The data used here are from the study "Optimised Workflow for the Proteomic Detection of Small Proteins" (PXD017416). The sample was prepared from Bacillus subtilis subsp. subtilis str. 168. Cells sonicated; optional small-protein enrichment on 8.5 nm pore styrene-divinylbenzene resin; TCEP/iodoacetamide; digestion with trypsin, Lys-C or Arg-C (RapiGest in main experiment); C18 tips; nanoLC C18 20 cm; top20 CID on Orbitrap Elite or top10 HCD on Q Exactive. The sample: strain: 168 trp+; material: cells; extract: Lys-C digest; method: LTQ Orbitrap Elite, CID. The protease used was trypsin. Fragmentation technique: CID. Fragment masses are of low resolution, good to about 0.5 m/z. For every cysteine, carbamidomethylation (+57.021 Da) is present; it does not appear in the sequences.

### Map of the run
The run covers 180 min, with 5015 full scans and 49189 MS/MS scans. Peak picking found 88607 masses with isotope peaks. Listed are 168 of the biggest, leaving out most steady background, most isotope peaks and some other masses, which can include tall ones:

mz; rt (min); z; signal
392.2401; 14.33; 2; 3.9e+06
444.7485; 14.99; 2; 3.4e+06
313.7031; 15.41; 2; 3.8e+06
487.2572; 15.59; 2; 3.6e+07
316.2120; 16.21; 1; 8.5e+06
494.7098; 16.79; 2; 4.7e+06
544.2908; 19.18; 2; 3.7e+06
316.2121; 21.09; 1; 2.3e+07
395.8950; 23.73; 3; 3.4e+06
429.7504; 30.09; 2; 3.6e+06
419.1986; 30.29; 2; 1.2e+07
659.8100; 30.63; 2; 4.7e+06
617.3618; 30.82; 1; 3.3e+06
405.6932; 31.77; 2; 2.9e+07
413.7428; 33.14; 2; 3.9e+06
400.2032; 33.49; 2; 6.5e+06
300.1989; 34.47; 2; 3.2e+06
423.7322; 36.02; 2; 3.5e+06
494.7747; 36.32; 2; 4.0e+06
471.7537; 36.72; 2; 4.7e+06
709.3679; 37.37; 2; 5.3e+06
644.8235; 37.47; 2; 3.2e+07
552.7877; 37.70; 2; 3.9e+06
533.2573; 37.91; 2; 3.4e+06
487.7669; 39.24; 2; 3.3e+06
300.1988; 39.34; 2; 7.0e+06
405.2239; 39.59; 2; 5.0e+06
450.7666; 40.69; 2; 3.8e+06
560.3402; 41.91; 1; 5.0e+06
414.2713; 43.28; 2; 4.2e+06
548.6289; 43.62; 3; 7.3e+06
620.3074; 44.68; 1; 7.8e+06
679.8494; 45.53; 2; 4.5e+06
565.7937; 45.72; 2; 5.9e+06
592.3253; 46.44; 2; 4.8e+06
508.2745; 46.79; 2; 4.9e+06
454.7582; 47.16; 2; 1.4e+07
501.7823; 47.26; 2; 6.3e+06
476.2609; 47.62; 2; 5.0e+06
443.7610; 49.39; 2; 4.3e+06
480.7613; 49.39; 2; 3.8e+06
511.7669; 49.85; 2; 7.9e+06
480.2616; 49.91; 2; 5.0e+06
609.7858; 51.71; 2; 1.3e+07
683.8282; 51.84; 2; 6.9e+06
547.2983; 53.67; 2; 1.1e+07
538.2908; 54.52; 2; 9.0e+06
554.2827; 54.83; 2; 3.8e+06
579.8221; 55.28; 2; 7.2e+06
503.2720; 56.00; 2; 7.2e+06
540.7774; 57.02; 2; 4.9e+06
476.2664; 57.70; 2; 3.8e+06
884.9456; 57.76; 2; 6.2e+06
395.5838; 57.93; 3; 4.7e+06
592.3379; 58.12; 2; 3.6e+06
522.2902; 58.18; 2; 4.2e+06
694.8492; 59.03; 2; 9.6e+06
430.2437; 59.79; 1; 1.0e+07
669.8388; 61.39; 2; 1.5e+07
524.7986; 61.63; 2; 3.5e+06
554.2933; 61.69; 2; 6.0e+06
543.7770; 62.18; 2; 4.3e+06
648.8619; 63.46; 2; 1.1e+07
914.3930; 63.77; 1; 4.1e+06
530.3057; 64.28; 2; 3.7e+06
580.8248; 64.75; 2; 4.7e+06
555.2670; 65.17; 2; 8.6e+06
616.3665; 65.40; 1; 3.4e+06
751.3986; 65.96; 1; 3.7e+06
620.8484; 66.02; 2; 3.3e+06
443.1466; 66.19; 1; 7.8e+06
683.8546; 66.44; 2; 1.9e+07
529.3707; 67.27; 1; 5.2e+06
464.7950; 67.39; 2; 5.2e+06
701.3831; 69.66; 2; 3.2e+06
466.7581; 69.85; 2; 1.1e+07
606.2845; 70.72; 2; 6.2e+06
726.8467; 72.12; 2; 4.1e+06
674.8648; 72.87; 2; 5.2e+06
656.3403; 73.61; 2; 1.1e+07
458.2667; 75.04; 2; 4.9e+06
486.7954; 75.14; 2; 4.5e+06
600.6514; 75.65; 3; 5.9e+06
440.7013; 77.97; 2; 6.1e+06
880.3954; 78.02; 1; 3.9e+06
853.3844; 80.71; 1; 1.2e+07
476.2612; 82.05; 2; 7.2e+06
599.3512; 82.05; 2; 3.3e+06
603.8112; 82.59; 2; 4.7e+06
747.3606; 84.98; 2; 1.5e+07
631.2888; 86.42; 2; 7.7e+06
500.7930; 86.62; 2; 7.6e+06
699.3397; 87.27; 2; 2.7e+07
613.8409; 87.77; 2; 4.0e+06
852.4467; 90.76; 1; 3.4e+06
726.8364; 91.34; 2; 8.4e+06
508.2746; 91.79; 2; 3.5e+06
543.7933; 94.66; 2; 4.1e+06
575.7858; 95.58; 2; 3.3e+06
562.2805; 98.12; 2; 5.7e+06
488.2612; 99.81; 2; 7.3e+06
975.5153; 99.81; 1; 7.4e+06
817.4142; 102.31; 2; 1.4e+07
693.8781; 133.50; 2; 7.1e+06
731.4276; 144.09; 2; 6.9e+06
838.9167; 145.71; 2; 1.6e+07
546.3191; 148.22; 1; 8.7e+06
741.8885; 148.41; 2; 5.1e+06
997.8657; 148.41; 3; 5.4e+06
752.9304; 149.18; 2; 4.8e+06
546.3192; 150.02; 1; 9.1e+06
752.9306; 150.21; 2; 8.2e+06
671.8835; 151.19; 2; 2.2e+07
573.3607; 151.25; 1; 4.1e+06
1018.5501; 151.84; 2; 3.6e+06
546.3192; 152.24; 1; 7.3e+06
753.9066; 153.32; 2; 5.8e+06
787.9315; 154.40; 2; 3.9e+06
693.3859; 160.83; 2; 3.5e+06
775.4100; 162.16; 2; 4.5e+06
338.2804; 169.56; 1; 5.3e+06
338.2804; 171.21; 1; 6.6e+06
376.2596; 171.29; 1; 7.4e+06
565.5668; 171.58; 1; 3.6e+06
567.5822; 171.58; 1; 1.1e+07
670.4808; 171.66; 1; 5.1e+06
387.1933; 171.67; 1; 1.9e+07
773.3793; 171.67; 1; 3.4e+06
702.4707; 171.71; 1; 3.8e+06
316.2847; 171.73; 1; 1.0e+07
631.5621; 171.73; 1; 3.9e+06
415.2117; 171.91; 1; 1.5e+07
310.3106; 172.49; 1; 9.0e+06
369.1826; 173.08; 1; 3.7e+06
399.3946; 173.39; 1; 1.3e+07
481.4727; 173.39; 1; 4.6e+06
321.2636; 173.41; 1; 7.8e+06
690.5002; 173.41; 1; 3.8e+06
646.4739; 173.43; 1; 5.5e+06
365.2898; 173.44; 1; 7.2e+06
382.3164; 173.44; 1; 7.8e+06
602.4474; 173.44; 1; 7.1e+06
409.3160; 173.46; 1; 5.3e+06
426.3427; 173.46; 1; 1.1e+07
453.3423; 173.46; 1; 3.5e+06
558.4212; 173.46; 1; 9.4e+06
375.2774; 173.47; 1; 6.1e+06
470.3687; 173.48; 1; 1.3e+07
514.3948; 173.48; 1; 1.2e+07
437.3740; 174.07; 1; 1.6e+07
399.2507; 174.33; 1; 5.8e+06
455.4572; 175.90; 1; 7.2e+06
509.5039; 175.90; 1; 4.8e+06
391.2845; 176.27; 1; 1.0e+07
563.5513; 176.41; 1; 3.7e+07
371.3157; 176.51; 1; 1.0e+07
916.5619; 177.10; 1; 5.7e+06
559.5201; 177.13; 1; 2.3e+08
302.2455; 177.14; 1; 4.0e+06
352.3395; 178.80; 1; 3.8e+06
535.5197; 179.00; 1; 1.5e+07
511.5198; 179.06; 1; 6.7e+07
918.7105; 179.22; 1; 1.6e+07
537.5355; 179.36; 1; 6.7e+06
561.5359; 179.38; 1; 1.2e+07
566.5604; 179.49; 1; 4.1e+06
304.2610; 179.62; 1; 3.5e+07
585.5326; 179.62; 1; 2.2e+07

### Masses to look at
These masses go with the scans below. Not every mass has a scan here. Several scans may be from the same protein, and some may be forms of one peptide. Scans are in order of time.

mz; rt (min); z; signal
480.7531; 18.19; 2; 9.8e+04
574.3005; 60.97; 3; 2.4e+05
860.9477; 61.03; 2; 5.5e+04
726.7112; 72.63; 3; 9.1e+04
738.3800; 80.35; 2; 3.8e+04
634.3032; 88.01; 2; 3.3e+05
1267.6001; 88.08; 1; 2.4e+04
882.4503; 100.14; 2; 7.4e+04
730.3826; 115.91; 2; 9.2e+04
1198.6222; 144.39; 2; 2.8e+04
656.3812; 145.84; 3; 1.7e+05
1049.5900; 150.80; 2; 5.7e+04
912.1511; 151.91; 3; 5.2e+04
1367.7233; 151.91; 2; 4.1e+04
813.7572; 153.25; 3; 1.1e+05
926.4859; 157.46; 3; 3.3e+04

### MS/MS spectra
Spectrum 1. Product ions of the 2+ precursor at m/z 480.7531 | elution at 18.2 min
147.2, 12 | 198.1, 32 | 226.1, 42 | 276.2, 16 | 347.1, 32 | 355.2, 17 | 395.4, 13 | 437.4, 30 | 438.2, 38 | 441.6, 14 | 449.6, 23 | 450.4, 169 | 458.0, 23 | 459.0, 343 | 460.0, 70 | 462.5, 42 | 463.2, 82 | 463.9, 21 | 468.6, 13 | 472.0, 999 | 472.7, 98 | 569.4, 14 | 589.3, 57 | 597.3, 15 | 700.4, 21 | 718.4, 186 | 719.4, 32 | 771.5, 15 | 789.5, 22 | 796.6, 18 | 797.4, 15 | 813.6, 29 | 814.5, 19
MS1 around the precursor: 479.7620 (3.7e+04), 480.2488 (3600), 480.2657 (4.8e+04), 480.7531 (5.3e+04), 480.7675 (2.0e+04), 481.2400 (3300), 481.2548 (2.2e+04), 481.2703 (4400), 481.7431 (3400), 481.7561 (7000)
Annotation:
mz,ion
147.2,y1
276.2,y2
347.1,y3
589.3,y5
718.4,y6
789.5,y7
700.4,y6-H2O
226.1,b2-NH3
472.0,precursor-H2O++
719.4,y6 isotope
Candidate: (+43.01)-KAEELAEK
Match probability: 0.90
Protein: Cysteine synthase (cysK, P37887)

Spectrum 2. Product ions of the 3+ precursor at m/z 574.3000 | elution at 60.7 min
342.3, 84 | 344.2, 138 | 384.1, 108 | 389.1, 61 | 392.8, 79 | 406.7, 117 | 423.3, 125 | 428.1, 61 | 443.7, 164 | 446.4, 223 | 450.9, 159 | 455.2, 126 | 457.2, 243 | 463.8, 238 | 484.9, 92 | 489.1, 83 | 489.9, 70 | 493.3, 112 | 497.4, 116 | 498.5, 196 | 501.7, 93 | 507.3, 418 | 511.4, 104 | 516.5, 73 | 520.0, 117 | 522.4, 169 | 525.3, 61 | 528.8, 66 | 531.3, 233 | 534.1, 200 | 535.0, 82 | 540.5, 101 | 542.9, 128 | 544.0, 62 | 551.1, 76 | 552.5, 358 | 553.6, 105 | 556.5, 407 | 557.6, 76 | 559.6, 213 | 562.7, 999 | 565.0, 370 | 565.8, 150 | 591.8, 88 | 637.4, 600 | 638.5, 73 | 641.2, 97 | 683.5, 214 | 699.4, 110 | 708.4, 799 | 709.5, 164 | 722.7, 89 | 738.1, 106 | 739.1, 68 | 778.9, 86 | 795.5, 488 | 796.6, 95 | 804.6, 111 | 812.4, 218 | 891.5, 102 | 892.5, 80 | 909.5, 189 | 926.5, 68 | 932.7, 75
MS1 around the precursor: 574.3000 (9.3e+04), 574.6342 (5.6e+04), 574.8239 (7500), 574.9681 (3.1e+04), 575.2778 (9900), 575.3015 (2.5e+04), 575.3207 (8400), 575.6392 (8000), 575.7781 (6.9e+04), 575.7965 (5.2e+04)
Annotation:
mz,ion
423.3,y3
522.4,y4
637.4,y5
708.4,y6
795.5,y7
909.5,y8
520.0,y9++
804.6,y14++
497.4,b4
683.5,b6
342.3,b6++
812.4,b7
926.5,b8
463.8,b8++
507.3,b9++
542.9,b10++
540.5,a5
638.5,y5 isotope
709.5,y6 isotope
796.6,y7 isotope
Candidate: LNRLADENSADVYLK
Match probability: 0.99
Protein: Cysteine synthase (cysK, P37887)

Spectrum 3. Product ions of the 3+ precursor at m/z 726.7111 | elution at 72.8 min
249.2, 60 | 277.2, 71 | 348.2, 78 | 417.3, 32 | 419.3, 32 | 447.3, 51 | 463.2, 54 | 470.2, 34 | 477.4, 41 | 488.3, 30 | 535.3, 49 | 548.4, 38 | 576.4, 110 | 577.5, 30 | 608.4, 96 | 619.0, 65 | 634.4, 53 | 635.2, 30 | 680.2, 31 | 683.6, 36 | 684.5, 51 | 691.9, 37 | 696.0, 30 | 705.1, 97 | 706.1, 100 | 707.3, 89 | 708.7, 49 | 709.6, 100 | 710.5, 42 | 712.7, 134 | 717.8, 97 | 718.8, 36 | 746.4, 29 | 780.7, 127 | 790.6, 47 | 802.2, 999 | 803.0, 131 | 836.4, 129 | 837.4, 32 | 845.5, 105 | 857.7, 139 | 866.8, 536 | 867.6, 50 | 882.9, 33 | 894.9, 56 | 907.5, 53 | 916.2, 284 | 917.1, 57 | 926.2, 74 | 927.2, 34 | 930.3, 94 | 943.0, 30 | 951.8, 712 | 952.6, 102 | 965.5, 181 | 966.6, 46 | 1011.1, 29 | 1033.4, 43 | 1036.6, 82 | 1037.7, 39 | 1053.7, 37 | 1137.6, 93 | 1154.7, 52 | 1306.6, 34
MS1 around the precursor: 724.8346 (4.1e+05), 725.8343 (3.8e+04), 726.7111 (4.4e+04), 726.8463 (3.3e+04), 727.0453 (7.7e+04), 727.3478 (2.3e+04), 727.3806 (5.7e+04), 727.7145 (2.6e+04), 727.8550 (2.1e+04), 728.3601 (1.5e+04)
Annotation:
mz,ion
907.5,y9
802.2,y16++
866.8,y17++
916.2,y18++
951.8,y19++
277.2,b2
348.2,b3
447.3,b4
576.4,b5
746.4,y7-NH3
249.2,a2
577.5,b5 isotope
Candidate: IYAVEPSDSPVLSGGK(+43.01)PGPHK
Match probability: 0.85
Other candidates: something unlisted [0.15]
Protein: Cysteine synthase (cysK, P37887)

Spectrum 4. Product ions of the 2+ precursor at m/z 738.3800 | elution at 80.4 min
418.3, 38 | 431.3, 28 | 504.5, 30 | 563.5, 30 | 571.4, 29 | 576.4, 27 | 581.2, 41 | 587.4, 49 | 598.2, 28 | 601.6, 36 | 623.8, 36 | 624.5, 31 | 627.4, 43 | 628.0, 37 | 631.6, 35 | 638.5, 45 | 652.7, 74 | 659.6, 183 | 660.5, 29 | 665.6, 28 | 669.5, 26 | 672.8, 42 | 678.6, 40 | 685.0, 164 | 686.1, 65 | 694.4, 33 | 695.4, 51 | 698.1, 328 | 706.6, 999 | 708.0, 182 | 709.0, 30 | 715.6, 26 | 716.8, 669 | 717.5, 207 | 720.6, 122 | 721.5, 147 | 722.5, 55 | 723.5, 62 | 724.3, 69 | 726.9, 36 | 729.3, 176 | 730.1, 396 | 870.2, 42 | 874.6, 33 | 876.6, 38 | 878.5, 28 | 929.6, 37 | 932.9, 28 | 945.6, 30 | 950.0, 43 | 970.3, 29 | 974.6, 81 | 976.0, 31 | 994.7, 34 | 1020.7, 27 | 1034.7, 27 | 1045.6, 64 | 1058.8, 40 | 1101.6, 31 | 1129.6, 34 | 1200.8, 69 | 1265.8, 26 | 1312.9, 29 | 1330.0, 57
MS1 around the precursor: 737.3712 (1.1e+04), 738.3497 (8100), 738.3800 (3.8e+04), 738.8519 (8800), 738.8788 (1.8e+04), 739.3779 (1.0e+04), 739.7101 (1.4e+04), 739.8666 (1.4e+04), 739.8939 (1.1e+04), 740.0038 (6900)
Annotation:
mz,ion
418.3,y4
878.5,y8
659.6,y12++
598.2,b5
669.5,b6
929.6,b8
1129.6,b10
1200.8,b11
974.6,y9-NH3
729.3,precursor-H2O++
Candidate: (+43.01)-DRIGLAM(+15.99)IEAAEK
Match probability: 0.60
Other candidates: something unlisted [0.40]
Protein: Cysteine synthase (cysK, P37887), if the peptide is right

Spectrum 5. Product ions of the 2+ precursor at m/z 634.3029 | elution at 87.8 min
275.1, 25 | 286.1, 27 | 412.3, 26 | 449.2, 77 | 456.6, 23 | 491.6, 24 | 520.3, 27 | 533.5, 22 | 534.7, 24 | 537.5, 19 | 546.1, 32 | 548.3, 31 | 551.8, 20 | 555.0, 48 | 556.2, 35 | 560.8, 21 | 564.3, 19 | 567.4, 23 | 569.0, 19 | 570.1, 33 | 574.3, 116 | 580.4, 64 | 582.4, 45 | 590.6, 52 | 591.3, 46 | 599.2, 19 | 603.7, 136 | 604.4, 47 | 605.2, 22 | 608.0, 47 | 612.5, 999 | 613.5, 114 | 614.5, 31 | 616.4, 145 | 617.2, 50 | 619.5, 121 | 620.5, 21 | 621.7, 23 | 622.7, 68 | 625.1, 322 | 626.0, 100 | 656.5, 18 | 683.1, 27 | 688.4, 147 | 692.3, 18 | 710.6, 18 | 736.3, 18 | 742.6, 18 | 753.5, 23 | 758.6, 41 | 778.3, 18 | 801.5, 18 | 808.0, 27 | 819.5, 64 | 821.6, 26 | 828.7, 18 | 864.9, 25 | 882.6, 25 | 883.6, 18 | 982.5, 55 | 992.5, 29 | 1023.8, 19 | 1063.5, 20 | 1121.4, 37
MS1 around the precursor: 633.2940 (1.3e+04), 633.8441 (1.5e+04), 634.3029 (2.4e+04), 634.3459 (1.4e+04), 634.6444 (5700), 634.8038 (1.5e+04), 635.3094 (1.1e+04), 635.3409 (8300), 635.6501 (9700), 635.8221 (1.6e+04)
Annotation:
mz,ion
574.3,y6
688.4,y7
819.5,y8
982.5,y9
286.1,b2
449.2,b3
580.4,b4
1121.4,b10
625.1,precursor-H2O++
Candidate: (+43.01)-LEYMNPGSSVK
Match probability: 0.85
Other candidates: something unlisted [0.15]
Protein: Cysteine synthase (cysK, P37887)

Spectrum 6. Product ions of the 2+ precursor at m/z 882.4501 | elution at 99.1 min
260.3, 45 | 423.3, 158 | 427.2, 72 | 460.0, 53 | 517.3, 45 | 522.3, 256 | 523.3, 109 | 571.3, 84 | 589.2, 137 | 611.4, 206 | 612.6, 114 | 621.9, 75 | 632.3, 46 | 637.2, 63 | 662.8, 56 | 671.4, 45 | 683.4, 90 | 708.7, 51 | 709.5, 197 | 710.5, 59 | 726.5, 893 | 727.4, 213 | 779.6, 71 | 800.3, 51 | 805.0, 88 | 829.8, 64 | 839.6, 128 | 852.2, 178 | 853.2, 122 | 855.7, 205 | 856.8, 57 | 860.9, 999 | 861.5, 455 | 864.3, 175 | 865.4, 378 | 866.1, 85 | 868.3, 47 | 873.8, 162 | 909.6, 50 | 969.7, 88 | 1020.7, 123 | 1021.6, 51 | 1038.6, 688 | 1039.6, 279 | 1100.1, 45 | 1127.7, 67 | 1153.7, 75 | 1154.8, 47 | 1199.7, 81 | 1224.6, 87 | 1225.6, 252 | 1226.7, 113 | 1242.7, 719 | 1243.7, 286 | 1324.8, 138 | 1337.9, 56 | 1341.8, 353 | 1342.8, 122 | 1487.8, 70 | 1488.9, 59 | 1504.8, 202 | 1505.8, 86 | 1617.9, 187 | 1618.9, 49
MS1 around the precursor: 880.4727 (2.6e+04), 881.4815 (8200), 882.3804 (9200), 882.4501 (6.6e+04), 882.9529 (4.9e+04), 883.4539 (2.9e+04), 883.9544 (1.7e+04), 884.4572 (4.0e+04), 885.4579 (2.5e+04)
Compared with scan 2, the neutral mass is about 43.01 Da heavier. Shared peaks include scan 2's y3 and y8. Shifted by that mass: scan 2's b6 to 726.5, b7 to 855.7.
Annotation:
mz,ion
260.3,y2
423.3,y3
909.6,y8
1038.6,y9
1153.7,y10
1224.6,y11
1337.9,y12
427.2,b3
611.4,b5
726.5,b6
855.7,b7
1127.7,b10
1242.7,b11
621.9,b11++
1341.8,b12
671.4,b12++
1504.8,b13
1617.9,b14
1020.7,y9-H2O
709.5,b6-NH3
1225.6,b11-NH3
1487.8,b13-NH3
522.3,y4 or b4-H2O
873.8,precursor-H2O++
710.5,b6-NH3 isotope
727.4,b6 isotope
856.8,b7 isotope
1039.6,y9 isotope
1154.8,y10 isotope
1226.7,b11-NH3 isotope
1243.7,b11 isotope
1342.8,b12 isotope
1488.9,b13-NH3 isotope
1505.8,b13 isotope
1618.9,b14 isotope
Candidate: (+43.01)-LNRLADENSADVYLK
Match probability: 0.85
Other candidates: something unlisted [0.15]
Protein: Cysteine synthase (cysK, P37887)

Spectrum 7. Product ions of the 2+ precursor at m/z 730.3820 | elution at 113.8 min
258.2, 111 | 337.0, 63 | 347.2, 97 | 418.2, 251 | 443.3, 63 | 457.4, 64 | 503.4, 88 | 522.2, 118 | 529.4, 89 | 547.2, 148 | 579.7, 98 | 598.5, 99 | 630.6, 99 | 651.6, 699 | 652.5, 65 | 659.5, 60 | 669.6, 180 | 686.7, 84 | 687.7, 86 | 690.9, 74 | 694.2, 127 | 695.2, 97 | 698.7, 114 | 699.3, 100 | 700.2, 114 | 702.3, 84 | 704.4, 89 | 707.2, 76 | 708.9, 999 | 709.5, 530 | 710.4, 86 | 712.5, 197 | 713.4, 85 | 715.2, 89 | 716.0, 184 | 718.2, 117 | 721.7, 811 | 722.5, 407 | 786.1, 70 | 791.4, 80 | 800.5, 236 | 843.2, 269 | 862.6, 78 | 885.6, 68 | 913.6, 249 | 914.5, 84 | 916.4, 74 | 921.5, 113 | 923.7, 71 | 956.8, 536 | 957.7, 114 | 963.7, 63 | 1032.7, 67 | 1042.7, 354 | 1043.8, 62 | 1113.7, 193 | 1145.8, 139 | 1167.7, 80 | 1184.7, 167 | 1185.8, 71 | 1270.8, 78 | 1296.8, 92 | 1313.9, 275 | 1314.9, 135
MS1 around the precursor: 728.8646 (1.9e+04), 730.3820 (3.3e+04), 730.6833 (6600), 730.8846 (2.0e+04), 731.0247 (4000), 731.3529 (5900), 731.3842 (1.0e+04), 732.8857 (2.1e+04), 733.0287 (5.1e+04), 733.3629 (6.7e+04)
Annotation:
mz,ion
347.2,y3
418.2,y4
547.2,y5
791.4,y7
862.6,y8
1032.7,y10
1145.8,y11
651.6,y12++
598.5,b5
669.6,b6
800.5,b7
913.6,b8
1042.7,b9
1113.7,b10
1184.7,b11
1313.9,b12
258.2,y2-H2O
529.4,y5-H2O
1167.7,b11-NH3
1296.8,b12-NH3
885.6,a8
721.7,precursor-H2O++
914.5,b8 isotope
1043.8,b9 isotope
1185.8,b11 isotope
1314.9,b12 isotope
Candidate: (+43.01)-DRIGLAMIEAAEK
Match probability: 0.75
Other candidates: something unlisted [0.25]
Protein: Cysteine synthase (cysK, P37887), if the peptide is right

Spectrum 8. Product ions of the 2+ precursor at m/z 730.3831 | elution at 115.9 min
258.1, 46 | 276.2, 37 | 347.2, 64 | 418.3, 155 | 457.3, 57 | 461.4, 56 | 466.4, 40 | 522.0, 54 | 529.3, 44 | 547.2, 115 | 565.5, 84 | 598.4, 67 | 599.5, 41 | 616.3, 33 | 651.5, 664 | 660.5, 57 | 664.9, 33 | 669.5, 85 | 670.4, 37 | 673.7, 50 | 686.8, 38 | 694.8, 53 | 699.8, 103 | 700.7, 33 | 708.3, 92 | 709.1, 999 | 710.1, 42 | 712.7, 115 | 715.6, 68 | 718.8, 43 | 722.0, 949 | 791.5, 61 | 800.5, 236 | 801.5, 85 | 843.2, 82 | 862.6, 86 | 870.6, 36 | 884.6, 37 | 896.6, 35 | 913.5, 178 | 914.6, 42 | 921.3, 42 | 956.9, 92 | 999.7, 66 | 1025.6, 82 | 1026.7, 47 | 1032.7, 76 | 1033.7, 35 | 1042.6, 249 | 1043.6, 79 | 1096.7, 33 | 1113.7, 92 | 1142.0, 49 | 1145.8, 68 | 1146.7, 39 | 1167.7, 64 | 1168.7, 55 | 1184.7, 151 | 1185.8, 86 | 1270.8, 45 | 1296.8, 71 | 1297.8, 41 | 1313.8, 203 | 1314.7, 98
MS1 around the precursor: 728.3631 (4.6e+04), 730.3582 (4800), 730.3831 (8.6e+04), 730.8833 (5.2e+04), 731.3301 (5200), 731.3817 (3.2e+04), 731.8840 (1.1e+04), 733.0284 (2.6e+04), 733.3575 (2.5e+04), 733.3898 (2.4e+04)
Annotation:
mz,ion
276.2,y2
347.2,y3
418.3,y4
547.2,y5
660.5,y6
791.5,y7
862.6,y8
1032.7,y10
1145.8,y11
651.5,y12++
598.4,b5
669.5,b6
800.5,b7
913.5,b8
1042.6,b9
1113.7,b10
1184.7,b11
1313.8,b12
258.1,y2-H2O
529.3,y5-H2O
896.6,b8-NH3
1025.6,b9-NH3
1096.7,b10-NH3
1167.7,b11-NH3
1296.8,b12-NH3
457.3,a4
670.4,b6 isotope
801.5,b7 isotope
914.6,b8 isotope
1026.7,b9-NH3 isotope
1033.7,y10 isotope
1043.6,b9 isotope
1146.7,y11 isotope
1168.7,b11-NH3 isotope
1185.8,b11 isotope
1297.8,b12-NH3 isotope
1314.7,b12 isotope
Candidate: (+43.01)-DRIGLAMIEAAEK
Match probability: 0.85
Other candidates: something unlisted [0.15]
Protein: Cysteine synthase (cysK, P37887)

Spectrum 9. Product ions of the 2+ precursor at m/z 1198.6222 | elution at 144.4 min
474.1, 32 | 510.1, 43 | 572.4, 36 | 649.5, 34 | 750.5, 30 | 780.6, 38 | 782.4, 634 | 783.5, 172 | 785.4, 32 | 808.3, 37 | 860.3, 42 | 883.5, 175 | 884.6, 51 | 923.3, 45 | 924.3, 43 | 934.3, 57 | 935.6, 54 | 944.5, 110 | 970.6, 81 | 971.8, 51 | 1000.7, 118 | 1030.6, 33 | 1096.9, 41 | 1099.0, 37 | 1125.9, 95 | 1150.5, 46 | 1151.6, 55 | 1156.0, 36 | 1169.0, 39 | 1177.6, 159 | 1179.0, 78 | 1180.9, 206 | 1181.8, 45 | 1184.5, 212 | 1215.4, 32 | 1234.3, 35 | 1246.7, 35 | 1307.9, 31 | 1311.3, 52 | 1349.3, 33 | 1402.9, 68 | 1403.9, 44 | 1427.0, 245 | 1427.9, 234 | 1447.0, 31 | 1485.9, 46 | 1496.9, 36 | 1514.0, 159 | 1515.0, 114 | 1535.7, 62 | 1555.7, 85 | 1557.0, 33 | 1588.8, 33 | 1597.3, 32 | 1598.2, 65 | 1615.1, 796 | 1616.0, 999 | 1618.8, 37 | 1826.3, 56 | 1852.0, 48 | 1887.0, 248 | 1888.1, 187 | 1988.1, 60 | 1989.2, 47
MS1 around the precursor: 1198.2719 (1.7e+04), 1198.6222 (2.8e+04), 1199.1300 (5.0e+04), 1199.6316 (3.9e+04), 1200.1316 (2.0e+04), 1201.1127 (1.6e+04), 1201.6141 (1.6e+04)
Annotation:
mz,ion
572.4,y4
782.4,y6
883.5,y7
970.6,y8
1246.7,y10
1402.9,y11
1588.8,y13
1887.0,y16
1000.7,y17++
1427.0,b13
1514.0,b14
1615.1,b15
1988.1,b18
1496.9,b14-NH3
1598.2,b15-NH3
780.6,a8
1485.9,a14
783.5,y6 isotope
884.6,y7 isotope
1403.9,y11 isotope
1427.9,b13 isotope
1515.0,b14 isotope
1888.1,y16 isotope
1989.2,b18 isotope
Candidate: VLAIIPSNGERYLSTPLYQFD
Match probability: 0.90
Protein: Cysteine synthase (cysK, P37887)

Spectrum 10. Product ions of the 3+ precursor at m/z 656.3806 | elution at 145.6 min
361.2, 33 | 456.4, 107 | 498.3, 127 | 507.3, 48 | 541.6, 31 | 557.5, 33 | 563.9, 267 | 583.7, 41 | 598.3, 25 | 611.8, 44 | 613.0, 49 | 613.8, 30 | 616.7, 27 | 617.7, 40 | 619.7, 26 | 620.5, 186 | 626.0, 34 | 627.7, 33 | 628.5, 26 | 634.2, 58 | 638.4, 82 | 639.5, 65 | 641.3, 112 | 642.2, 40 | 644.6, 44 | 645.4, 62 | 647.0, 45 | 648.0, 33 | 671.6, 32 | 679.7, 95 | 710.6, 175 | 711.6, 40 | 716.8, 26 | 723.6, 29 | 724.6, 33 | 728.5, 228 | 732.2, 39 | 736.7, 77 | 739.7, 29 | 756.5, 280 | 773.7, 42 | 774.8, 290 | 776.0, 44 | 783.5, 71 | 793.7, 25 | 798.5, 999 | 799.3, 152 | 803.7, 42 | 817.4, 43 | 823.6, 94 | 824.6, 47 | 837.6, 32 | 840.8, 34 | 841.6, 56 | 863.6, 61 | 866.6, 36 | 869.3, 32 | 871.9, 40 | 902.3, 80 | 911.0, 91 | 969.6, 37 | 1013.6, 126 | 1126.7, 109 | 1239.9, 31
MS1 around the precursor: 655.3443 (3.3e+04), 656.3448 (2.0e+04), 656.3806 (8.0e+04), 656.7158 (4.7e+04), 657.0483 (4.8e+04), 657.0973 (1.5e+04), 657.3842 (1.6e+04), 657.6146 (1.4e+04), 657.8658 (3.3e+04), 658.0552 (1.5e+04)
Annotation:
mz,ion
456.4,y4
557.5,y5
671.6,y6
728.5,y7
841.6,y8
783.5,b7
1013.6,b9
507.3,b9++
1126.7,b10
563.9,b10++
1239.9,b11
620.5,b11++
756.5,b14++
911.0,b17++
710.6,y7-H2O
823.6,y8-H2O
866.6,b8-H2O
498.3,b9-H2O++
Candidate: (+43.01)-VRVANSITELIGNTPIVK
Match probability: 0.70
Other candidates: something unlisted [0.30]
Protein: Cysteine synthase (cysK, P37887), if the peptide is right

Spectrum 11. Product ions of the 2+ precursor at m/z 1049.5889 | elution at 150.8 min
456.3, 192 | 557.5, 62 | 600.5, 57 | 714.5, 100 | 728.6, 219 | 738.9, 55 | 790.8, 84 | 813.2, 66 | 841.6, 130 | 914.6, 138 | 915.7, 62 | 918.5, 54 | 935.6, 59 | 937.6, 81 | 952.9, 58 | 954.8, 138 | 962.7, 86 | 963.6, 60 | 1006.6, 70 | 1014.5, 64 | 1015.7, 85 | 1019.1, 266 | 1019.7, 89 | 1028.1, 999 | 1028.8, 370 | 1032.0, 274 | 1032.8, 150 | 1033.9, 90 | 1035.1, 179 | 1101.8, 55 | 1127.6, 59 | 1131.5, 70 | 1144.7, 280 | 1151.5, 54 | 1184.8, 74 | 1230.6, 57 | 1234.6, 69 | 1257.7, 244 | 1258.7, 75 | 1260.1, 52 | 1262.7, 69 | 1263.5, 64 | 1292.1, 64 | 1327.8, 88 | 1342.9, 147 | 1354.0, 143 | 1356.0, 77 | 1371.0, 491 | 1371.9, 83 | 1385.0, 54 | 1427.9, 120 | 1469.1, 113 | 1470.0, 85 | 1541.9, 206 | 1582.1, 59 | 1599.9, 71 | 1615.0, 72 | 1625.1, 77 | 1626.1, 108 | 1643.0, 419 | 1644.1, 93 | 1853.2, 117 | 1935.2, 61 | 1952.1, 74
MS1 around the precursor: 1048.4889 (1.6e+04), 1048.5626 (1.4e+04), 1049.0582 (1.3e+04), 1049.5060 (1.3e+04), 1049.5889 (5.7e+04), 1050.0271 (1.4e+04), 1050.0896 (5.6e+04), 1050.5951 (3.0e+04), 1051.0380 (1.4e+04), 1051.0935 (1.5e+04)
Annotation:
mz,ion
456.3,y4
557.5,y5
728.6,y7
841.6,y8
954.8,y9
1184.8,y11
1385.0,y13
962.7,y18++
600.5,b5
714.5,b6
914.6,b8
1015.7,b9
1144.7,b10
1257.7,b11
1371.0,b12
1427.9,b13
1541.9,b14
1643.0,b15
1853.2,b17
1952.1,b18
937.6,y9-NH3
1127.6,b10-NH3
1625.1,b15-H2O
1935.2,b18-NH3
1615.0,a15
915.7,b8 isotope
1258.7,b11 isotope
1371.9,b12 isotope
1644.1,b15 isotope
Candidate: (+43.01)-MVRVANSITELIGNTPIVK
Match probability: 0.85
Other candidates: something unlisted [0.15]
Protein: Cysteine synthase (cysK, P37887)

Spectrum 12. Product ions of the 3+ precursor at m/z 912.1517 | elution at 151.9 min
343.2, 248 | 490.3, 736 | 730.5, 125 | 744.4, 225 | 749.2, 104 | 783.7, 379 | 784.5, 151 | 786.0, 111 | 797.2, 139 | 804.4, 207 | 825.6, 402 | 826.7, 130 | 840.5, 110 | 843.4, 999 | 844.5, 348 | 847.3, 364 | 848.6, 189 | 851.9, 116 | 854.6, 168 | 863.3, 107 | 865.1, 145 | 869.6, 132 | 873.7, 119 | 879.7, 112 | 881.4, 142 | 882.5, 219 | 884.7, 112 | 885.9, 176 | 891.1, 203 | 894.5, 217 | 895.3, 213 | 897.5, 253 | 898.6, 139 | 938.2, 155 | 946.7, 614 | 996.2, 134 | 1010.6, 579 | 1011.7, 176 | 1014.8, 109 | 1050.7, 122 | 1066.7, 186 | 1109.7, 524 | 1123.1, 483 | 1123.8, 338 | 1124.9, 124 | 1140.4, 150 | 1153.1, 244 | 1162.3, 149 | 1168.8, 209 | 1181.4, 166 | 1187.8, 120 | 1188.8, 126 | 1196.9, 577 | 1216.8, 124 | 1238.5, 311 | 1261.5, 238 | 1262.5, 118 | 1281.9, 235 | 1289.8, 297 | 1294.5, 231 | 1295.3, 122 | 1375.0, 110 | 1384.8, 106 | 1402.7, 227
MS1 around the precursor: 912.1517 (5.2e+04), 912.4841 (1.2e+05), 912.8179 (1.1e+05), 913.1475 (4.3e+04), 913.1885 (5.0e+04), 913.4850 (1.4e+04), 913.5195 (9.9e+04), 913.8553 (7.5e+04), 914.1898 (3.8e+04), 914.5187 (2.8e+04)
Annotation:
mz,ion
343.2,y3
490.3,y4
847.3,y7
1010.6,y8
1109.7,y9
1238.5,y10
783.7,y13++
840.5,y14++
946.7,y16++
996.2,y17++
1162.3,y21++
744.4,b8
843.4,b9
1281.9,b13
863.3,b17++
1066.7,b20++
1123.1,b21++
1196.9,b22++
804.4,b16-H2O++
844.5,b9 isotope
1011.7,y8 isotope
Candidate: IQGIGAGFVPDILNTEVYDEIFPVK
Match probability: 0.99
Protein: Cysteine synthase (cysK, P37887)

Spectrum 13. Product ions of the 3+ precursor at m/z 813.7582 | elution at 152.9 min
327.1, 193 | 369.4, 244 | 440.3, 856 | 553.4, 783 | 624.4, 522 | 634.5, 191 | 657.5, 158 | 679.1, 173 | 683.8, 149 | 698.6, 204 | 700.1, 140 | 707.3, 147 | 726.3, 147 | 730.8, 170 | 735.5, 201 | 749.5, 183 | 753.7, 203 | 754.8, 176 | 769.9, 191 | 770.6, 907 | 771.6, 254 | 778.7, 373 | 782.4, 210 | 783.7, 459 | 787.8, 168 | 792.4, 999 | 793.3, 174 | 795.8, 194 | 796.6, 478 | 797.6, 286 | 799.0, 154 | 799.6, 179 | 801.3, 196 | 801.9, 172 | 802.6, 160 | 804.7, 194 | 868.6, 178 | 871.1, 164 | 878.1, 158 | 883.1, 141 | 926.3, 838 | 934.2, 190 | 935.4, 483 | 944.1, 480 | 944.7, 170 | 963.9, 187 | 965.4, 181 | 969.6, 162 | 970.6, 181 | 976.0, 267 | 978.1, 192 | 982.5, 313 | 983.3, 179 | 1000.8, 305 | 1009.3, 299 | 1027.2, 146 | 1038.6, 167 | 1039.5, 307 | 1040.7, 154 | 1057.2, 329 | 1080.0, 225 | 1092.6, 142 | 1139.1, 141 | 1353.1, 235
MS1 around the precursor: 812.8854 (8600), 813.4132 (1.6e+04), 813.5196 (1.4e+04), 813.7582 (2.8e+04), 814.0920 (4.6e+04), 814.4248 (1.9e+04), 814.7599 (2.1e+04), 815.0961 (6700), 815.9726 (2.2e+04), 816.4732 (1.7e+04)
Compared with scan 9, this peptide measures about 43.02 Da heavier. Recurring here: that scan's y6, y8 and y17++.
Annotation:
mz,ion
782.4,y6
970.6,y8
944.1,y16++
1000.8,y17++
1057.2,y18++
1092.6,y19++
327.1,b3
440.3,b4
553.4,b5
679.1,b12++
735.5,b13++
778.7,b14++
878.1,b16++
1080.0,b19++
Candidate: (+43.01)-VLAIIPSNGERYLSTPLYQFD
Match probability: 0.90
Protein: Cysteine synthase (cysK, P37887)

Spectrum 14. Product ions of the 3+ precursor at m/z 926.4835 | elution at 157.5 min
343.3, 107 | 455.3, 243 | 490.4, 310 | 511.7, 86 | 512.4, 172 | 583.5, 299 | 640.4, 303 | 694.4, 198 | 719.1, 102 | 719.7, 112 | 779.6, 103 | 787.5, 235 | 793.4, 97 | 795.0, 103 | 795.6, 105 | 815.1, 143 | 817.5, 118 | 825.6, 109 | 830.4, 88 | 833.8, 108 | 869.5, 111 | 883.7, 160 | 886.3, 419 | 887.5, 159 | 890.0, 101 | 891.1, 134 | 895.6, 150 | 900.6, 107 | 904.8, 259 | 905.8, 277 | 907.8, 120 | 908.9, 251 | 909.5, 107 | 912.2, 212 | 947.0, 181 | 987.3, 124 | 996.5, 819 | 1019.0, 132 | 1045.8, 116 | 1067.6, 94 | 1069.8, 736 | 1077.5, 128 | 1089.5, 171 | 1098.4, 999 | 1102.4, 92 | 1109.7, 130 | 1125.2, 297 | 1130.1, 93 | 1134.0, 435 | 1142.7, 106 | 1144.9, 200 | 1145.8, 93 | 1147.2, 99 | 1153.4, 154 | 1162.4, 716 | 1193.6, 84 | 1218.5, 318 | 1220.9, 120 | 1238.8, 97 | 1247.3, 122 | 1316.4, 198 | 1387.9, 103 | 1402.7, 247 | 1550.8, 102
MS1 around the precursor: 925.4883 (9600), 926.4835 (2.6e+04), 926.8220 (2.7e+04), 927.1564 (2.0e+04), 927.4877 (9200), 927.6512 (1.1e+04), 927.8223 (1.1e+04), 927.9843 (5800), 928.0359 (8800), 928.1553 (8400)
Against scan 12, this peptide measures about 43.00 Da heavier. Recurring here: that scan's y3, y4, y9, y16++, y17++ and y21++. Shifted by that mass, divided by the ion's charge: that scan's b8 to 787.5, b9 to 886.3, b21++ to 1144.9.
Annotation:
mz,ion
343.3,y3
490.4,y4
1109.7,y9
947.0,y16++
996.5,y17++
1069.8,y18++
1134.0,y20++
1162.4,y21++
1247.3,y23++
455.3,b4
512.4,b5
583.5,b6
640.4,b7
787.5,b8
886.3,b9
1144.9,b21++
1316.4,b24++
869.5,b9-NH3
1193.6,b12-H2O
1098.4,y19++ or b11
1218.5,b22++ or y22++
1238.8,y10 or y23-NH3++
Candidate: (+43.01)-IQGIGAGFVPDILNTEVYDEIFPVK
Match probability: 0.90
Protein: Cysteine synthase (cysK, P37887)

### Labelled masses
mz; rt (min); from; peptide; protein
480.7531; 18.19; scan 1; (+43.01)-KAEELAEK; cysK
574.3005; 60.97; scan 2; LNRLADENSADVYLK; cysK
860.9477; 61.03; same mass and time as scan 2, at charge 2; LNRLADENSADVYLK; cysK
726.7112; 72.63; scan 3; IYAVEPSDSPVLSGGK(+43.01)PGPHK; cysK
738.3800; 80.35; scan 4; (+43.01)-DRIGLAM(+15.99)IEAAEK (uncertain); cysK, if the peptide is right
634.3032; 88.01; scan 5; (+43.01)-LEYMNPGSSVK; cysK
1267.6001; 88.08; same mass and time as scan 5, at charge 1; (+43.01)-LEYMNPGSSVK; cysK
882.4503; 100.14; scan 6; (+43.01)-LNRLADENSADVYLK; cysK
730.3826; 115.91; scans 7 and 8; (+43.01)-DRIGLAMIEAAEK; cysK
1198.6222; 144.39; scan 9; VLAIIPSNGERYLSTPLYQFD; cysK
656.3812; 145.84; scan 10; (+43.01)-VRVANSITELIGNTPIVK (uncertain); cysK, if the peptide is right
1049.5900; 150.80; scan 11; (+43.01)-MVRVANSITELIGNTPIVK; cysK
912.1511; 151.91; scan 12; IQGIGAGFVPDILNTEVYDEIFPVK; cysK
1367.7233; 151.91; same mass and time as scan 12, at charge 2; IQGIGAGFVPDILNTEVYDEIFPVK; cysK
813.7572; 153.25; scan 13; (+43.01)-VLAIIPSNGERYLSTPLYQFD; cysK
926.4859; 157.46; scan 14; (+43.01)-IQGIGAGFVPDILNTEVYDEIFPVK; cysK

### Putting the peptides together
- Scans 1, 2, 3, 5, 6, 8, 9, 11, 12, 13 and 14: 8 peptides of Cysteine synthase (cysK, P37887). These scans cover residues 1-58, 129-136, 200-245 and 288-308 of its 308 residues. Scans 4, 7 and 10 may belong here too.